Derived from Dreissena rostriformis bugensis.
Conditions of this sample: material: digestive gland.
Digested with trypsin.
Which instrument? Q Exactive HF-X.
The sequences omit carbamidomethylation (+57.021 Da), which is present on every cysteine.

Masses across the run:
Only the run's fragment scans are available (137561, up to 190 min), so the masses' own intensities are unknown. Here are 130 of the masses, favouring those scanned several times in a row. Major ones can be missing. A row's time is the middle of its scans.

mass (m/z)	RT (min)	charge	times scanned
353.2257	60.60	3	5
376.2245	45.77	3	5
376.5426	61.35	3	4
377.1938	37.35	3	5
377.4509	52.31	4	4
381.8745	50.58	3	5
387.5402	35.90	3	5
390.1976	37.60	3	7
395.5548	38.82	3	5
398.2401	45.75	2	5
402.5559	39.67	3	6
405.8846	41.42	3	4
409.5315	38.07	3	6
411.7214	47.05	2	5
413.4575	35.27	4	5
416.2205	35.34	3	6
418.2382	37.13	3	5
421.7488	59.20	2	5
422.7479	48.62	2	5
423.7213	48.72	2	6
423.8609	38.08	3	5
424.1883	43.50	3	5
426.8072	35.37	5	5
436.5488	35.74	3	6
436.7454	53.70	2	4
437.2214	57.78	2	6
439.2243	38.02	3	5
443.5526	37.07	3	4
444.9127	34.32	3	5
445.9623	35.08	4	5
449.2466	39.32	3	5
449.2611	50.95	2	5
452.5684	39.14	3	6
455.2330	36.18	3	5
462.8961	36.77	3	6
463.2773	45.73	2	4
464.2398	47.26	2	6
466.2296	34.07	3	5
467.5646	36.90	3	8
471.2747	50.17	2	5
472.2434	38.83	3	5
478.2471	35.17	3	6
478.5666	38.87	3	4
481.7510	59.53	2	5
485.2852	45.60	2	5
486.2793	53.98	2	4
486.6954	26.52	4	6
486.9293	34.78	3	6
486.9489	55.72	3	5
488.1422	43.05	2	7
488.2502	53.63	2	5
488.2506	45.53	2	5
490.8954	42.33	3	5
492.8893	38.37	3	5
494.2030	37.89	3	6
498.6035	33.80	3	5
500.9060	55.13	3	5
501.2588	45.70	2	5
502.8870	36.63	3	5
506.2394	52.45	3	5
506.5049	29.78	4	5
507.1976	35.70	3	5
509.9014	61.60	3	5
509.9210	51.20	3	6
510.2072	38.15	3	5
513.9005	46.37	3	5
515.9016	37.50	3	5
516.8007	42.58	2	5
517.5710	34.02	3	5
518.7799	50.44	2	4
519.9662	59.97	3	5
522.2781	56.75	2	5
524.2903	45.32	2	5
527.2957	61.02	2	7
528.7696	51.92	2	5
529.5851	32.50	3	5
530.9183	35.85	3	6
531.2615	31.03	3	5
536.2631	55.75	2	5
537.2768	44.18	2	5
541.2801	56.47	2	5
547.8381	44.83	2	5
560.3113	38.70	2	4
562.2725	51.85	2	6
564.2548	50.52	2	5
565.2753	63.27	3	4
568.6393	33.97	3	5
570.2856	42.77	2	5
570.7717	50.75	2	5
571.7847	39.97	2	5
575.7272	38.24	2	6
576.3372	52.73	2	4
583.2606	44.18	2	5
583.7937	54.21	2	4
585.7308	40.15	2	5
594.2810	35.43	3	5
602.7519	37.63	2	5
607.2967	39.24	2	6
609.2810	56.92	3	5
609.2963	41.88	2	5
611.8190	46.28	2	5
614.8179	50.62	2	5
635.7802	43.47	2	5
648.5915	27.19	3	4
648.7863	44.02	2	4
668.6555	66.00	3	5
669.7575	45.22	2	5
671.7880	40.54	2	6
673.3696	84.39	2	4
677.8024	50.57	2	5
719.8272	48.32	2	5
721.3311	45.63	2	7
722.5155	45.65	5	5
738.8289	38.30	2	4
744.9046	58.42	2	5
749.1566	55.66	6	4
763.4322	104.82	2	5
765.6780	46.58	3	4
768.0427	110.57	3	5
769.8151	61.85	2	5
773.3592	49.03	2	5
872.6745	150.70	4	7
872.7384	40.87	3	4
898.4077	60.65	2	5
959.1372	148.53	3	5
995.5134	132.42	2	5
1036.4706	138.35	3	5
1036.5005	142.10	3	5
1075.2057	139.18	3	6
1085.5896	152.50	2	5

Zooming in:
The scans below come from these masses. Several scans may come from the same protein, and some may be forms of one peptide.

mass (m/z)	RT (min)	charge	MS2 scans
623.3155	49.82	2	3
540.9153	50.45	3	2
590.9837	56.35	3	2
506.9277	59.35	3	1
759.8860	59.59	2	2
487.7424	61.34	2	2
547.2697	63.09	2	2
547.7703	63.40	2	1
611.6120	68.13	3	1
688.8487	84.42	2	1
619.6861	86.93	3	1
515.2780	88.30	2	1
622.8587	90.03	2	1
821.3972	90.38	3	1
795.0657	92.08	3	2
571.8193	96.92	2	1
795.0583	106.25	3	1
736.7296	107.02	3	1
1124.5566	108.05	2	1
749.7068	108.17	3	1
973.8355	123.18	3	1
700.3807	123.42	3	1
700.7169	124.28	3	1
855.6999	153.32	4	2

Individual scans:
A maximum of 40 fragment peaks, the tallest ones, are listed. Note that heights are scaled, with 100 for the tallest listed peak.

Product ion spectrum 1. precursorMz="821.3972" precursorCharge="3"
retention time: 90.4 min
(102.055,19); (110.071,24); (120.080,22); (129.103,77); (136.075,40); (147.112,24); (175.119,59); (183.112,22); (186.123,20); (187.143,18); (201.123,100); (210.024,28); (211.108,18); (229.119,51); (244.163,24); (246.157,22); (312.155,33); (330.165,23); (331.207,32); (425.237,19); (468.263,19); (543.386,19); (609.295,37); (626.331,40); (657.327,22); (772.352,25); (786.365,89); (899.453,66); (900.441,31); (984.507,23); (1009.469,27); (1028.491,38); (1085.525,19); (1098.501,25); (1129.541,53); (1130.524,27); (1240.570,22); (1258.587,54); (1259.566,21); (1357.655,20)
Ions assigned:
ion	m/z
a2	201.123
y7	786.365
y8	899.453
y1	175.119
y11	1258.587
y10	1129.541
b2	229.119
y6	626.331
y9	1028.491
b3-H2O	312.155
y3	331.207
y18++	1009.469
imm. H	110.071
b3	330.165
b12-H2O++	657.327
y11-H2O	1240.570
y12	1357.655
internal-GK	186.123
b10-H2O	1085.525
y4	468.263
a1	102.055
b4-H2O	425.237
b2-H2O	211.108
Call: EVTIGKVDCTVETELCSAHGVR via the M+2 peak, very strong, 99%
Protein: Thioredoxin domain-containing protein (DPMN_183120, A0A9D4DIH0, Dreissena polymorpha)

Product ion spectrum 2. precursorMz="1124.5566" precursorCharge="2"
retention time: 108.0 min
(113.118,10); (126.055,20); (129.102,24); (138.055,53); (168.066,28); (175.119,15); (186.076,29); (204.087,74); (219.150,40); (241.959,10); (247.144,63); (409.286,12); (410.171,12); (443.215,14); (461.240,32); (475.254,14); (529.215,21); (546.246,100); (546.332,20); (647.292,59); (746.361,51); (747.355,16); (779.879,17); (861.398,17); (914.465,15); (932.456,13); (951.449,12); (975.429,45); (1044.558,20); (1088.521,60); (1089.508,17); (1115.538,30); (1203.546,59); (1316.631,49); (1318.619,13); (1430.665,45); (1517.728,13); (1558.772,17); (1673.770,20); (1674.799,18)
Ions assigned:
ion	m/z
y4	546.246
b2	247.144
y9	1088.521
y10	1203.546
y5	647.292
y6	746.361
y11	1316.631
y12	1430.665
y8	975.429
a2	219.150
b4	461.240
p-NH3++	1115.538
y4-NH3	529.215
y14	1673.770
b9	1044.558
y7	861.398
y13++	779.879
y13	1558.772
y1	175.119
b8-NH3	914.465
internal-VDLD	443.215
y16++	951.449
Call: FVVDLDKNIDINDVTPNCR via the M+1 peak, very strong, 99%
Protein: AAA+ ATPase domain-containing protein (DPMN_057700, A0A9D4C0Q5, Dreissena polymorpha)

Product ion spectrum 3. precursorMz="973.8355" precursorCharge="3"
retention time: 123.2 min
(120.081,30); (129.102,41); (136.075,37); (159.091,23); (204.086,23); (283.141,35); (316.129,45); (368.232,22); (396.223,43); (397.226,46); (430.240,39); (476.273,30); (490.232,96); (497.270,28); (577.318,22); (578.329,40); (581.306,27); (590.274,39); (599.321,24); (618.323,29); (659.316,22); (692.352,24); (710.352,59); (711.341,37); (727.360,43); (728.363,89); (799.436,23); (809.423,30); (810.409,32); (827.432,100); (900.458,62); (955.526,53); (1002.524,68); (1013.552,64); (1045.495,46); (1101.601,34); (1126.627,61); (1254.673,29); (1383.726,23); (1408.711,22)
Ions assigned:
ion	m/z
y4	490.232
y9	1002.524
b8	1013.552
b7	900.458
b9	1126.627
y1-H2O	129.102
imm. Y	136.075
y10	1101.601
y5	618.323
b10	1254.673
b11	1383.726
y7-NH3	799.436
b5	659.316
y13	1408.711
Call: MLREELQLLQEQGSYVGEVVKPMDK, strong, 90%
Protein: AAA+ ATPase domain-containing protein (DPMN_057700, A0A9D4C0Q5, Dreissena polymorpha)

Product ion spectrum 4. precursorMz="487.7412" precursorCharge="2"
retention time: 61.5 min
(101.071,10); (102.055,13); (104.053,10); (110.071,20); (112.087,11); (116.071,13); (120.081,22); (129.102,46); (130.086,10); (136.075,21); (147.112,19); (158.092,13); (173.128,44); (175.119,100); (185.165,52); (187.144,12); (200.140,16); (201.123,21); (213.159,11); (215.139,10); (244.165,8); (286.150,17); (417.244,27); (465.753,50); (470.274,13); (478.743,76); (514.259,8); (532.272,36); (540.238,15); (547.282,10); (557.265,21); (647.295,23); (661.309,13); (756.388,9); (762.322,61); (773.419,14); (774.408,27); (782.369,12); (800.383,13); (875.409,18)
Ions assigned:
ion	m/z
y1	175.119
y6	762.322
a2	185.165
y4	532.272
y5	647.295
y7	875.409
imm. E	102.055
y1-NH3	158.092
b2	213.159
imm. R-NH3	112.087
y4-H2O	514.259
Call: VLDDLEDR, very strong, 99%
Protein: Epidermal growth factor receptor substrate 15-like 1 (DPMN_091693, A0A9D4L0Z7, Dreissena polymorpha)

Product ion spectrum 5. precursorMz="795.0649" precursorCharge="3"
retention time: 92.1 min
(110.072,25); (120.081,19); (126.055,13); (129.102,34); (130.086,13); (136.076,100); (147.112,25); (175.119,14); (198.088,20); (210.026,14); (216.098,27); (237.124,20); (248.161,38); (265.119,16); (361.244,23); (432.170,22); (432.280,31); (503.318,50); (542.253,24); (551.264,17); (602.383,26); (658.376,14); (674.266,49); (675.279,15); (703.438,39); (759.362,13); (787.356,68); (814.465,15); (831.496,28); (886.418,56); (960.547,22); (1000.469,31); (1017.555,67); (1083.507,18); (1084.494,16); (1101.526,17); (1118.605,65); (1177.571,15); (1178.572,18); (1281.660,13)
Ions assigned:
ion	m/z
imm. Y	136.076
b7	787.356
y10	1017.555
y11	1118.605
y5	503.318
b6	674.266
y7	703.438
y2	248.161
y1-H2O	129.102
y4	432.280
y8	831.496
y6	602.383
y1	147.112
imm. H	110.072
b10-H2O++	542.253
y3	361.244
y9	960.547
b3	432.170
internal-YT-CO	237.124
b10-H2O	1083.507
b10	1101.526
b10++	551.264
b10-NH3	1084.494
internal-YT	265.119
y8-NH3	814.465
y12	1281.660
a7	759.362
y1-NH3	130.086
Call: MYHNGALLSNYTGEQTVAAITK via the M+1 peak, very strong, 99%
Protein: Thioredoxin domain-containing protein (DPMN_183120, A0A9D4DIH0, Dreissena polymorpha)

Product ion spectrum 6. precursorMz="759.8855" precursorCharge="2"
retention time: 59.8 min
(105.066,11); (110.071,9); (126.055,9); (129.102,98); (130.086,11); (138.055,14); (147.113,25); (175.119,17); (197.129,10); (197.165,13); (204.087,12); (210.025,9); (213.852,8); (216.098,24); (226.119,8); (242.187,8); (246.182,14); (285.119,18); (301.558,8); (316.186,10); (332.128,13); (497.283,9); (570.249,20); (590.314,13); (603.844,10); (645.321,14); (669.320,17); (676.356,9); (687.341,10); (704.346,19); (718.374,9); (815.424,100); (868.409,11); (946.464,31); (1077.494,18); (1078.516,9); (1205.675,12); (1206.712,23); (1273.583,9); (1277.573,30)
Ions assigned:
ion	m/z
y9	815.424
y1-H2O	129.102
y10	946.464
y13	1277.573
y1	147.113
internal-GAS	216.098
b6	704.346
y11	1077.494
y2	246.182
internal-AEM	332.128
y6	590.314
y1-NH3	130.086
y8	718.374
b13	1273.583
internal-PGA	226.119
b2	242.187
Call: KIAEMMPGASGAEVK, very strong, 99%
Protein: AAA+ ATPase domain-containing protein (DPMN_057700, A0A9D4C0Q5, Dreissena polymorpha)

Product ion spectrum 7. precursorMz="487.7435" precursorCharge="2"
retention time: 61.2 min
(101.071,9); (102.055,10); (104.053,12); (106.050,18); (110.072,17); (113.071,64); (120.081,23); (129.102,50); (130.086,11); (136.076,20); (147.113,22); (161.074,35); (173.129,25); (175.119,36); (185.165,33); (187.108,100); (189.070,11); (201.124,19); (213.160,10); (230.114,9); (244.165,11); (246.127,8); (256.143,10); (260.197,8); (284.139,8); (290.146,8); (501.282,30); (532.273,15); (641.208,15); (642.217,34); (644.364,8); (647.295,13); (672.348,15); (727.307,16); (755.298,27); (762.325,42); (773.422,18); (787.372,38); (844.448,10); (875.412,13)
Same precursor as scan 4 and at about the same time. Recurring here: that scan's b2, y1, y4, y5, y6 and y7.
Ions assigned:
ion	m/z
y6	762.325
y1	175.119
a2	185.165
y4	532.273
y5	647.295
y7	875.412
imm. E	102.055
b2	213.160
y2	290.146
Call: VLDDLEDR, very strong, 99%
Protein: Epidermal growth factor receptor substrate 15-like 1 (DPMN_091693, A0A9D4L0Z7, Dreissena polymorpha)

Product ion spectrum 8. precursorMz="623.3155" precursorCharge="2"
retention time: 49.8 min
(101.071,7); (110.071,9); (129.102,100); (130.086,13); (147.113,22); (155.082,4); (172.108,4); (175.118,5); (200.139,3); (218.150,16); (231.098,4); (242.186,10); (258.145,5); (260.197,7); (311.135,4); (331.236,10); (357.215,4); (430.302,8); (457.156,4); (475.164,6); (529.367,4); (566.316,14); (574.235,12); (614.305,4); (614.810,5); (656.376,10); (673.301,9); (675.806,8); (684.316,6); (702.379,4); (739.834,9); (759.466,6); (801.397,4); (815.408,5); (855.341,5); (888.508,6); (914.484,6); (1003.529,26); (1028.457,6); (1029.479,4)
Ions assigned:
ion	m/z
y1-H2O	129.102
y1	147.113
y1-NH3	130.086
y2-H2O	242.186
y2	260.197
a1	101.071
b8-H2O	855.341
p-NH3++	614.810
b3-NH3	311.135
p-H2O++	614.305
a2	172.108
Call: QAQENCAAILK, weak, 60%
Protein: Formimidoyltransferase-cyclodeaminase (DPMN_065497, A0A9D3YTN5, Dreissena polymorpha), if the peptide is right

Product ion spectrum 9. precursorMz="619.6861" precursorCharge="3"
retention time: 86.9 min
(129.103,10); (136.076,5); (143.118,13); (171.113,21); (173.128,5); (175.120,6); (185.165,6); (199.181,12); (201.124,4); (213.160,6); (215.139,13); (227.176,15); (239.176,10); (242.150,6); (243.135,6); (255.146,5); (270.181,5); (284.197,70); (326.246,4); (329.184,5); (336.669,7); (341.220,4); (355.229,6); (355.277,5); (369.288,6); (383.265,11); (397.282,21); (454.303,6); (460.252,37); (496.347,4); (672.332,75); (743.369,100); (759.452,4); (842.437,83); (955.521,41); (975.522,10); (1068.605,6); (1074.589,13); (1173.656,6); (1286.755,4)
Ions assigned:
ion	m/z
y9	1074.589
a2	215.139
y8	975.522
y10	1173.656
b2	243.135
y1	175.120
y6	759.452
y11	1286.755
Call: IESLQLVVTDKTQNLR, strong, 90%
Protein: AAA+ ATPase domain-containing protein (DPMN_057700, A0A9D4C0Q5, Dreissena polymorpha)
Probably co-isolated: GIILVAPDTSPR (2+, m/z 619.86): b2 171.113, b3 284.197, b4 397.282, y4 460.252, y6 672.332, y7 743.369, y8 842.437, y9 955.521, y10 1068.605

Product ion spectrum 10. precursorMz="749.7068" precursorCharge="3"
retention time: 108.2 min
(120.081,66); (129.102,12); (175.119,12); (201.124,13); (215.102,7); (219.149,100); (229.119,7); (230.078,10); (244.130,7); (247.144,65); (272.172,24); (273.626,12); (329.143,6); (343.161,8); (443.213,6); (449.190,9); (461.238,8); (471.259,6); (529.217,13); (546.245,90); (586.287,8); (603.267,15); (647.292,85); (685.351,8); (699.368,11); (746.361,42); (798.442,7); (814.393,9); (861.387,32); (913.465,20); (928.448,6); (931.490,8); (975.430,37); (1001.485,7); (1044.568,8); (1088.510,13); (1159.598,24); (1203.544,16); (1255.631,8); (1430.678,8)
Ions assigned:
ion	m/z
a2	219.149
y4	546.245
y5	647.292
imm. F	120.081
b2	247.144
y6	746.361
y8	975.430
y7	861.387
b10	1159.598
y10	1203.544
y9	1088.510
y4-NH3	529.217
internal-VT	201.124
y4++	273.626
y1	175.119
internal-ND	230.078
y3	449.190
b9	1044.568
b8	931.490
b12-NH3++	685.351
internal-NID	343.161
b4	461.238
y12	1430.678
internal-VD	215.102
internal-DK	244.130
internal-DL	229.119
internal-LDKN	471.259
internal-NDV	329.143
internal-VDLD	443.213
Call: FVVDLDKNIDINDVTPNCR, very strong, 99%
Protein: AAA+ ATPase domain-containing protein (DPMN_057700, A0A9D4C0Q5, Dreissena polymorpha)

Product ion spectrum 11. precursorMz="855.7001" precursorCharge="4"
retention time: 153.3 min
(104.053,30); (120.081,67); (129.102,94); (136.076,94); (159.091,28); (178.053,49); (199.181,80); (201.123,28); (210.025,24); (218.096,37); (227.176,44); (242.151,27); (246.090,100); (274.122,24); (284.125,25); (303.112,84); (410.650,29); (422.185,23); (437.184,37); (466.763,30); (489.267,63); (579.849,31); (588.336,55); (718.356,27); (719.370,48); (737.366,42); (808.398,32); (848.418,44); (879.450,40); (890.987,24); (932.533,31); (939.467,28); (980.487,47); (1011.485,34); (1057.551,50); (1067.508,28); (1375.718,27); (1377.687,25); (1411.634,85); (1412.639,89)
Ions assigned:
ion	m/z
imm. Y	136.076
y1-H2O	129.102
y13 M+1	1412.639
y13	1411.634
a2	199.181
y5	489.267
y6	588.336
y7	719.370
b2	227.176
y8	848.418
y9	1011.485
b11-H2O++	579.849
imm. M	104.053
Call: ILPNKVDPLVSLMMVEKVPDSTYEMVGGLDK via the M+2 peak, weak, 55%; ILPN[Deamidated]KVDPLVSLMMVEKVPDSTYEMVGGLDK via the M+1 peak, very weak, 5%
A deamidated peptide is hard to tell from a heavier isotope of the unmodified one.
Protein: AAA+ ATPase domain-containing protein (DPMN_057700, A0A9D4C0Q5, Dreissena polymorpha), if the peptide is right

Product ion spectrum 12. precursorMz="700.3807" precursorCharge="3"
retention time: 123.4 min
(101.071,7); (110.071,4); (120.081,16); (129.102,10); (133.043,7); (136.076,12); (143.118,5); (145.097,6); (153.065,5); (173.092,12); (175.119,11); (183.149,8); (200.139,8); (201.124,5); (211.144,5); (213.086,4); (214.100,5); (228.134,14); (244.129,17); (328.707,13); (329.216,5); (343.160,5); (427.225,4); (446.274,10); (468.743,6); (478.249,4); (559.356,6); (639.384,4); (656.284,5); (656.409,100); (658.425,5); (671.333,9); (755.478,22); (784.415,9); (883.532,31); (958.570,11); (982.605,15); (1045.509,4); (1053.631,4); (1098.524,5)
Ions assigned:
ion	m/z
y6	656.409
y8	883.532
y7	755.478
b3	244.129
y9	982.605
internal-VQ	228.134
y6++	328.707
b2	173.092
y1	175.119
y4	446.274
b8	784.415
b7	671.333
internal-VQ-CO	200.139
internal-PL-CO	183.149
imm. C(cam)	133.043
imm. Q	101.071
y5	559.356
a2	145.097
b11-H2O	1098.524
internal-PL	211.144
internal-TV	201.124
y6-NH3	639.384
b10	1045.509
y10	1053.631
Call: TAALQEGLCTAVQVPLTVAR via the M+1 peak, very strong, 99%
Protein: Formimidoyltransferase-cyclodeaminase (DPMN_065497, A0A9D3YTN5, Dreissena polymorpha)

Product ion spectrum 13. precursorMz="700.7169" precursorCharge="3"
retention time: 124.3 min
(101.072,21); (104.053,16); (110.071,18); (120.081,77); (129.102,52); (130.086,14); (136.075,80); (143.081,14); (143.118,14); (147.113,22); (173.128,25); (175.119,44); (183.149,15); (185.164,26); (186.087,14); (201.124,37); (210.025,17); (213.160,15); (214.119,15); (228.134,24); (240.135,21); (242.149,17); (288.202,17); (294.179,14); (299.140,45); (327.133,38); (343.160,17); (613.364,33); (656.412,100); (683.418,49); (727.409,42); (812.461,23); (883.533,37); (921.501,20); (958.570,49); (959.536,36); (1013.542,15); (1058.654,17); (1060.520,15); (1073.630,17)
Ions assigned:
ion	m/z
y6	656.412
y1	175.119
y8	883.533
imm. Q	101.072
Call: TAALQEGLCTAVQVPLTVAR via the M+2 peak, weak, 60%
Protein: Formimidoyltransferase-cyclodeaminase (DPMN_065497, A0A9D3YTN5, Dreissena polymorpha), if the peptide is right

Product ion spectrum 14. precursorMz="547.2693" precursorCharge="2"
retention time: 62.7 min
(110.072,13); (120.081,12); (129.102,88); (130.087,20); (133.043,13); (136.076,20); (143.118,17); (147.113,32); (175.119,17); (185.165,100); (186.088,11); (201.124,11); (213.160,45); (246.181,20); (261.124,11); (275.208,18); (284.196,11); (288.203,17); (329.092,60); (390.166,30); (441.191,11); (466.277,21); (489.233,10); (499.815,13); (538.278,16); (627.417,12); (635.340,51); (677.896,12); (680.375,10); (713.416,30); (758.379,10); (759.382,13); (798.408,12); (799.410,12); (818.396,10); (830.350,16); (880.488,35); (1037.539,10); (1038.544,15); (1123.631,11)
Ions assigned:
ion	m/z
b3-NH3	329.092
y6	635.340
y1	175.119
p-H2O++	538.278
imm. C(cam)	133.043
b4-H2O	441.191
b2	186.088
y5-H2O	489.233
Call: QGCIKSSASR, weak, 45%; SKSGEETEVK, very weak, 25%
Different peptides fit this precursor.
Protein: Uncharacterized protein (DPMN_057454, A0A9D4HBZ8, Dreissena polymorpha), if the peptide is right

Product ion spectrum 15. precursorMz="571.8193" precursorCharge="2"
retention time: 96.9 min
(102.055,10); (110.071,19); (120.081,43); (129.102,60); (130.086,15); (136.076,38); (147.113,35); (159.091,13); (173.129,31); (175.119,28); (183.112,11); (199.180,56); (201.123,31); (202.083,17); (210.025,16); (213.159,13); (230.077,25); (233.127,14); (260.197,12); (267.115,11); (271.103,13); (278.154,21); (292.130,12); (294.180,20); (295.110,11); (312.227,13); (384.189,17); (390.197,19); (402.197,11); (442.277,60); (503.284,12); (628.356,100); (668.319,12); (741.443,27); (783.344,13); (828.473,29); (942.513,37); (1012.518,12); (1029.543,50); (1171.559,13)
Ions assigned:
ion	m/z
y5	628.356
y4	442.277
y9	1029.543
y8	942.513
a2	173.129
b2	201.123
y7	828.473
y1	175.119
y6	741.443
internal-SN	202.083
b4-H2O	384.189
imm. W	159.091
y9-NH3	1012.518
b2-H2O	183.112
b4	402.197
Call: ISNSLWGPLR, very strong, 99%
Protein: Formimidoyltransferase-cyclodeaminase (DPMN_065497, A0A9D3YTN5, Dreissena polymorpha)

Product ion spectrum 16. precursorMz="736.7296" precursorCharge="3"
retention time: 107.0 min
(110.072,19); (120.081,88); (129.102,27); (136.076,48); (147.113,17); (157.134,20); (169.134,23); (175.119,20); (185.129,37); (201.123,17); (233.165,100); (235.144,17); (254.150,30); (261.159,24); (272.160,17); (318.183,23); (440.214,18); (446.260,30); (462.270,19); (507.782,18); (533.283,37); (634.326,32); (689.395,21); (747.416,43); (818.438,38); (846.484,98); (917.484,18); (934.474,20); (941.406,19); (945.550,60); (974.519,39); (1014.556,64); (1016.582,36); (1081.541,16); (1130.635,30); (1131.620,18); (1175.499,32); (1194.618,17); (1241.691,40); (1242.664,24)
Ions assigned:
ion	m/z
a2	233.165
imm. F	120.081
y9	1014.556
y12	1241.691
y19++	974.519
y7	818.438
b2	261.159
b3	318.183
y6	689.395
y1	175.119
imm. H	110.072
y4	462.270
b18++	917.484
y9++	507.782
internal-PVEN	440.214
internal-LS	201.123
b12	1194.618
b11	1081.541
Call: FIGVVGEHQGGLPVENLSLSR, very strong, 99%
Protein: Uncharacterized protein (DPMN_116690, A0A9D4QUZ4, Dreissena polymorpha)

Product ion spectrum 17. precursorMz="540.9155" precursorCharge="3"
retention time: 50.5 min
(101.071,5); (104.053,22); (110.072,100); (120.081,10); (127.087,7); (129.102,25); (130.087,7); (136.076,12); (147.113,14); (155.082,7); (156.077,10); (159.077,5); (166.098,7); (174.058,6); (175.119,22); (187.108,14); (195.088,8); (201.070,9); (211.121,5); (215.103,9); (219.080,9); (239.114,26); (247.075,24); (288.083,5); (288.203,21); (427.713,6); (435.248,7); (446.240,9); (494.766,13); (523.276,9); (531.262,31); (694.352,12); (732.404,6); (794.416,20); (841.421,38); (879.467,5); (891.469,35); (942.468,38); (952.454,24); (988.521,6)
Ions assigned:
ion	m/z
imm. H	110.072
y8	891.469
y1-H2O	129.102
b2	247.075
imm. M	104.053
y7	794.416
internal-DV-CO	187.108
y1	147.113
y9++	494.766
internal-DV	215.103
y10++	523.276
y8++	446.240
a2	219.080
y1-NH3	130.087
internal-GP	155.082
internal-GP-CO	127.087
y9	988.521
internal-DDG	288.083
Call: MDVDDGPPPNHEGIK, strong, 90%
Protein: AAA+ ATPase domain-containing protein (DPMN_057700, A0A9D4C0Q5, Dreissena polymorpha)

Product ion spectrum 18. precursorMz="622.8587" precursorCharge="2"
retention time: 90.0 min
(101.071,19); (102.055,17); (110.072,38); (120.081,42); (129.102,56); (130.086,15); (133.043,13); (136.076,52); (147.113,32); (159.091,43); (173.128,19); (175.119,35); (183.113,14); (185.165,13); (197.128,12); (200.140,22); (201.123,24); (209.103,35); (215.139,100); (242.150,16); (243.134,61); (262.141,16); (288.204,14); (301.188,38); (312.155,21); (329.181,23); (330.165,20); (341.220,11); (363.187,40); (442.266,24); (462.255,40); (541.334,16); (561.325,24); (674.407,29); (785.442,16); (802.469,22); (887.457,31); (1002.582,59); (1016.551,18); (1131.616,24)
Compared with scan 9, this peptide measures about 612.33 Da lighter. The peaks in common include scan 9's b2. Moved by the same mass: scan 9's y6 to 147.113 (y1 here), y8 to 363.187 (y3 here), y9 to 462.255 (y4 here), y10 to 561.325 (y5 here), y11 to 674.407 (y6 here).
Ions assigned:
ion	m/z
a2	215.139
b2	243.134
y9	1002.582
y1-H2O	129.102
y3	363.187
y4	462.255
y1	147.113
y6	674.407
internal-SL	201.123
internal-SLQL	442.266
y5	561.325
y10	1131.616
internal-SLQ	329.181
y7	802.469
b3-H2O	312.155
b3	330.165
internal-SL-CO	173.128
imm. Q	101.071
imm. E	102.055
y2	262.141
y7-NH3	785.442
internal-LQ	242.150
y1-NH3	130.086
internal-SL-H2O	183.113
internal-QLV	341.220
Call: IESLQLVVTDK, very strong, 99%
Protein: AAA+ ATPase domain-containing protein (DPMN_057700, A0A9D4C0Q5, Dreissena polymorpha)

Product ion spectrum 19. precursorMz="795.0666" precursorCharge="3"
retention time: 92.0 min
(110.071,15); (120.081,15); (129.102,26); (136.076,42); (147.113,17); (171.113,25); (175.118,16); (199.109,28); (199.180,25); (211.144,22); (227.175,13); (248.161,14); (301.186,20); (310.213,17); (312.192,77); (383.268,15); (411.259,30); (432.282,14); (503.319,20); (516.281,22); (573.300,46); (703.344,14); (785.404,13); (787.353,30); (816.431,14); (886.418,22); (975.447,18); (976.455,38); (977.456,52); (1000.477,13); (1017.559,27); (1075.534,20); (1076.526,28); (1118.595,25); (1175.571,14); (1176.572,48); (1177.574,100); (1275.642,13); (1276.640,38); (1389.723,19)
Ions assigned:
ion	m/z
imm. Y	136.076
b7	787.353
y10	1017.559
y1-H2O	129.102
y11	1118.595
y5	503.319
y1	147.113
imm. H	110.071
y2	248.161
y4	432.282
Call: MYHNGALLSNYTGEQTVAAITK via the M+1 peak, strong, 90%
Protein: Thioredoxin domain-containing protein (DPMN_183120, A0A9D4DIH0, Dreissena polymorpha)

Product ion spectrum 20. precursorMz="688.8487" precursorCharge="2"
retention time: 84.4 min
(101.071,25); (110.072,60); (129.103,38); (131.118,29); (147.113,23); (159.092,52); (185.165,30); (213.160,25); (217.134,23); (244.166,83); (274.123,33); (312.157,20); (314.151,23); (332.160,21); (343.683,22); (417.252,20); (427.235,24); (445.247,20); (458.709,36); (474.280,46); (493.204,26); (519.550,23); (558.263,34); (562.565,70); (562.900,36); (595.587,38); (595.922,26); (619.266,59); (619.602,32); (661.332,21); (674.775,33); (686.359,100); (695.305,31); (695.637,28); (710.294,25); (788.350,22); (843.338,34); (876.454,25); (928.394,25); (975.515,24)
Ions assigned:
ion	m/z
y1-H2O	129.103
b2	274.123
imm. Q	101.071
y7	876.454
y8	975.515
y1	147.113
Call: LCQVEVQMLEK, strong, 90%
Protein: Epidermal growth factor receptor substrate 15-like 1 (DPMN_091693, A0A9D4L0Z7, Dreissena polymorpha)

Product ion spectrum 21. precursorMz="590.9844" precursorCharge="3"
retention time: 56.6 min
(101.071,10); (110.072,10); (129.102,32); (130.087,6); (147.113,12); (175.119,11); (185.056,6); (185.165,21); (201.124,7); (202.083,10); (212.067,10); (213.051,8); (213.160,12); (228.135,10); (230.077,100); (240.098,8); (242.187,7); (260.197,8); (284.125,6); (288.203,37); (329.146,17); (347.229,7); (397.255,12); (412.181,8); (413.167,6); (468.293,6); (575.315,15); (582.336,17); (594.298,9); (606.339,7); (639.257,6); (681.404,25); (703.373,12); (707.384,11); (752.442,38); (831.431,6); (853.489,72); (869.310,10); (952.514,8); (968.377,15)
Ions assigned:
ion	m/z
y2	288.203
y5	575.315
y6	703.373
y1	175.119
imm. Q	101.071
b2	242.187
y7	831.431
Call: LKLEAEQQQQTADIR, strong, 90%
Protein: Epidermal growth factor receptor substrate 15-like 1 (DPMN_091693, A0A9D4L0Z7, Dreissena polymorpha)

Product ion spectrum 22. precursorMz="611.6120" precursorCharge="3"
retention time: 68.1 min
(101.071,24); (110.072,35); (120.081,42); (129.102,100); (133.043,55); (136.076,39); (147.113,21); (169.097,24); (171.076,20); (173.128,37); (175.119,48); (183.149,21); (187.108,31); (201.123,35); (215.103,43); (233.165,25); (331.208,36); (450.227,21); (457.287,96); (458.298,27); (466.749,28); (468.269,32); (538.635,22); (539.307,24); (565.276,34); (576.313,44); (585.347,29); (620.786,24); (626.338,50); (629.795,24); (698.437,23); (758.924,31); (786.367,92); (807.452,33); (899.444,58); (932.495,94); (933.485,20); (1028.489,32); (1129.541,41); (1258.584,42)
Ions assigned:
ion	m/z
y7	786.367
y8	899.444
imm. C(cam)	133.043
y6	626.338
y1	175.119
b2	215.103
y11	1258.584
y10	1129.541
internal-TV-CO	173.128
y3	331.208
imm. H	110.072
internal-TV	201.123
y10++	565.276
y4	468.269
y9	1028.489
a2	187.108
y5	539.307
y11-H2O++	620.786
y11++	629.795
y8++	450.227
Call: VDCTVETELCSAHGVR, very strong, 99%
Protein: Thioredoxin domain-containing protein (DPMN_183120, A0A9D4DIH0, Dreissena polymorpha)

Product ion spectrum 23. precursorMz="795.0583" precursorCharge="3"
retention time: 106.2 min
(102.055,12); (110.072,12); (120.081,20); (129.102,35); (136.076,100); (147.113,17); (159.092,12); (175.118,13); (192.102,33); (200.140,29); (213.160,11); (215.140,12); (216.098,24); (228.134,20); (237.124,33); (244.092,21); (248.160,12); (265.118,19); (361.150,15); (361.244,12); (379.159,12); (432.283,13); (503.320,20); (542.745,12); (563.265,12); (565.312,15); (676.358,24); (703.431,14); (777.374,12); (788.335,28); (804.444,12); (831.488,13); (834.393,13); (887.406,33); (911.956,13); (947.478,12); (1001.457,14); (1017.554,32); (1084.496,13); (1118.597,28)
Ions assigned:
ion	m/z
imm. Y	136.076
y1-H2O	129.102
internal-YT-CO	237.124
y10	1017.554
y11	1118.597
b7	788.335
internal-N[Deamidated]GA	244.092
y5	503.320
internal-YT	265.118
y1	147.113
internal-NYT-H2O	361.150
y7	703.431
b10-H2O	1084.496
y8	831.488
y4	432.283
y2	248.160
internal-NYT	379.159
imm. E	102.055
y3	361.244
internal-IT	215.140
b10-H2O++	542.745
imm. H	110.072
Call: MYHN[Deamidated]GALLSNYTGEQTVAAITK, moderate, 80%
Protein: Thioredoxin domain-containing protein (DPMN_183120, A0A9D4DIH0, Dreissena polymorpha), if the peptide is right

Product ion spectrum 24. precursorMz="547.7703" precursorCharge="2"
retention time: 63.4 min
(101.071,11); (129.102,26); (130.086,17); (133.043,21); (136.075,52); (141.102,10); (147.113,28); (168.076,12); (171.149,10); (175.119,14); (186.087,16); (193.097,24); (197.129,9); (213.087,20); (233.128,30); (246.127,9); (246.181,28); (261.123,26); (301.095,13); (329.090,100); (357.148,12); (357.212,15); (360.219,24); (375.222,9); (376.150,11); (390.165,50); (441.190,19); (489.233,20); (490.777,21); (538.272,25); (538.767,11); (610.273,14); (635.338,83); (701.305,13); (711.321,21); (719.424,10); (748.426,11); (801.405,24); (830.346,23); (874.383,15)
Ions assigned:
ion	m/z
b3-NH3	329.090
y6	635.338
p-H2O++	538.272
imm. C(cam)	133.043
y5-H2O	489.233
b4-H2O	441.190
b2	186.087
y1	175.119
b2-H2O	168.076
y7	748.426
p-NH3++	538.767
a1	101.071
Call: QGCIKSSASR via the M+1 peak, weak, 55%
Protein: Uncharacterized protein (DPMN_057454, A0A9D4HBZ8, Dreissena polymorpha), if the peptide is right

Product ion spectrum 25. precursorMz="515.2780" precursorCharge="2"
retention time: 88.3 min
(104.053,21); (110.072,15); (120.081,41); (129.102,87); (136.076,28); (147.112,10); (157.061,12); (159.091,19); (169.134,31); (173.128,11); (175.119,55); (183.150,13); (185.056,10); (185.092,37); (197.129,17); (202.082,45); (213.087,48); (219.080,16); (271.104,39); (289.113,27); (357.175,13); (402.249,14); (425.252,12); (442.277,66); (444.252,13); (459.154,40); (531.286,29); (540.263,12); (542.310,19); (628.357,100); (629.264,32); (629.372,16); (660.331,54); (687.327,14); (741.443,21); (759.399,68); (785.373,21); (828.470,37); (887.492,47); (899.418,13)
Relative to scan 15, the neutral mass is about 113.08 Da lighter. Recurring here: that scan's y1, y4, y5, y6 and y7. Moved by the same mass: scan 15's b4 to 289.113 (b3 here).
Ions assigned:
ion	m/z
y5	628.357
y4	442.277
y1	175.119
b2	202.082
b3-H2O	271.104
y7	828.470
b3	289.113
y6	741.443
imm. W	159.091
y4-NH3	425.252
b2-NH3	185.056
Call: SNSLWGPLR, very strong, 99%
Protein: Formimidoyltransferase-cyclodeaminase (DPMN_065497, A0A9D3YTN5, Dreissena polymorpha)

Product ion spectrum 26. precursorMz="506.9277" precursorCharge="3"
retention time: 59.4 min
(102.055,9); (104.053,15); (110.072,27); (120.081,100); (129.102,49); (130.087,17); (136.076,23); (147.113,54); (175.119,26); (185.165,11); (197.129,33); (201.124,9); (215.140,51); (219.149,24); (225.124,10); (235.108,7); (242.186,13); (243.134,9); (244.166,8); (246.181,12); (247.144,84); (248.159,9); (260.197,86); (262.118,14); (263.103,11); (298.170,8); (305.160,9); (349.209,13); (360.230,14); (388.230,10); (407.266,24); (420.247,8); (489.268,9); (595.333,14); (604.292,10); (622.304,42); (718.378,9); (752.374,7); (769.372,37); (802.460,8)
Same neutral mass as scan 6, in a different charge state and at about the same time. Shared peaks include scan 6's b2, y1, y2 and y8.
Ions assigned:
ion	m/z
y1	147.113
y1-H2O	129.102
y1-NH3	130.087
imm. M	104.053
b2	242.186
y2	246.181
y8	718.378
imm. E	102.055
Call: KIAEMMPGASGAEVK, strong, 90%
Protein: AAA+ ATPase domain-containing protein (DPMN_057700, A0A9D4C0Q5, Dreissena polymorpha)
Probably co-isolated: ELFDSATTK (2+, m/z 506.25): b2 243.134, y2 248.159, y3 349.209, y4 420.247, y6 622.304, y7 769.372

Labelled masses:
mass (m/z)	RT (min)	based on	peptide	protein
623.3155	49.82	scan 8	QAQENCAAILK (uncertain)	Formimidoyltransferase-cyclodeaminase (A0A9D3YTN5), if the peptide is right
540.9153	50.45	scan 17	MDVDDGPPPNHEGIK	AAA+ ATPase domain-containing protein (A0A9D4C0Q5)
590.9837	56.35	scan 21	LKLEAEQQQQTADIR	Epidermal growth factor receptor substrate 15-like 1 (A0A9D4L0Z7)
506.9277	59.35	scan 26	KIAEMMPGASGAEVK	AAA+ ATPase domain-containing protein (A0A9D4C0Q5)
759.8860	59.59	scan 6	KIAEMMPGASGAEVK	AAA+ ATPase domain-containing protein (A0A9D4C0Q5)
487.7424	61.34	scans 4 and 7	VLDDLEDR	Epidermal growth factor receptor substrate 15-like 1 (A0A9D4L0Z7)
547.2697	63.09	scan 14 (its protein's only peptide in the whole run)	QGCIKSSASR (only a guess)	Uncharacterized protein (A0A9D4HBZ8), if the peptide is right (rests on one peptide)
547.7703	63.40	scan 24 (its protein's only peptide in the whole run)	QGCIKSSASR via the M+1 peak (uncertain)	Uncharacterized protein (A0A9D4HBZ8), if the peptide is right (rests on one peptide)
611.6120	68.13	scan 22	VDCTVETELCSAHGVR	Thioredoxin domain-containing protein (A0A9D4DIH0)
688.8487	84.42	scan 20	LCQVEVQMLEK	Epidermal growth factor receptor substrate 15-like 1 (A0A9D4L0Z7)
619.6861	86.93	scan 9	IESLQLVVTDKTQNLR	AAA+ ATPase domain-containing protein (A0A9D4C0Q5)
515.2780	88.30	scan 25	SNSLWGPLR	Formimidoyltransferase-cyclodeaminase (A0A9D3YTN5)
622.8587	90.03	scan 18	IESLQLVVTDK	AAA+ ATPase domain-containing protein (A0A9D4C0Q5)
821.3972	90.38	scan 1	EVTIGKVDCTVETELCSAHGVR via the M+2 peak	Thioredoxin domain-containing protein (A0A9D4DIH0)
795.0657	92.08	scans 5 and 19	MYHNGALLSNYTGEQTVAAITK via the M+1 peak	Thioredoxin domain-containing protein (A0A9D4DIH0)
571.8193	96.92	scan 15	ISNSLWGPLR	Formimidoyltransferase-cyclodeaminase (A0A9D3YTN5)
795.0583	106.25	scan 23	MYHN[Deamidated]GALLSNYTGEQTVAAITK (uncertain)	Thioredoxin domain-containing protein (A0A9D4DIH0), if the peptide is right
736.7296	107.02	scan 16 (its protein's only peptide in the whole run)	FIGVVGEHQGGLPVENLSLSR	Uncharacterized protein (A0A9D4QUZ4) (rests on one peptide)
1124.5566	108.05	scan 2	FVVDLDKNIDINDVTPNCR via the M+1 peak	AAA+ ATPase domain-containing protein (A0A9D4C0Q5)
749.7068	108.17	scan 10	FVVDLDKNIDINDVTPNCR	AAA+ ATPase domain-containing protein (A0A9D4C0Q5)
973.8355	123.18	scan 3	MLREELQLLQEQGSYVGEVVKPMDK	AAA+ ATPase domain-containing protein (A0A9D4C0Q5)
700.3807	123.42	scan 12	TAALQEGLCTAVQVPLTVAR via the M+1 peak	Formimidoyltransferase-cyclodeaminase (A0A9D3YTN5)
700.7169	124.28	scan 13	TAALQEGLCTAVQVPLTVAR via the M+2 peak (uncertain)	Formimidoyltransferase-cyclodeaminase (A0A9D3YTN5), if the peptide is right
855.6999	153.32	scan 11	ILPNKVDPLVSLMMVEKVPDSTYEMVGGLDK via the M+2 peak (uncertain)	AAA+ ATPase domain-containing protein (A0A9D4C0Q5), if the peptide is right

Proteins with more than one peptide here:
- Scans 1, 5, 19 and 22: 3 peptides of Thioredoxin domain-containing protein (DPMN_183120, A0A9D4DIH0, Dreissena polymorpha). These scans cover residues 73-94 and 363-384 of its 399 residues. Scan 23 may belong here too.
- Scans 2, 3, 6, 9, 10, 17, 18 and 26: 6 peptides of AAA+ ATPase domain-containing protein (DPMN_057700, A0A9D4C0Q5, Dreissena polymorpha). These scans cover residues 6-20, 27-42, 57-81, 154-172 and 405-419 of its 465 residues. Scan 11 may belong here too.
- Scans 4, 7, 20 and 21: 3 peptides of Epidermal growth factor receptor substrate 15-like 1 (DPMN_091693, A0A9D4L0Z7, Dreissena polymorpha). These scans cover residues 22-47 and 69-76 of its 504 residues.
- Scans 12, 15 and 25: 3 peptides of Formimidoyltransferase-cyclodeaminase (DPMN_065497, A0A9D3YTN5, Dreissena polymorpha). These scans cover residues 436-465 of its 540 residues. Scans 8 and 13 may belong here too.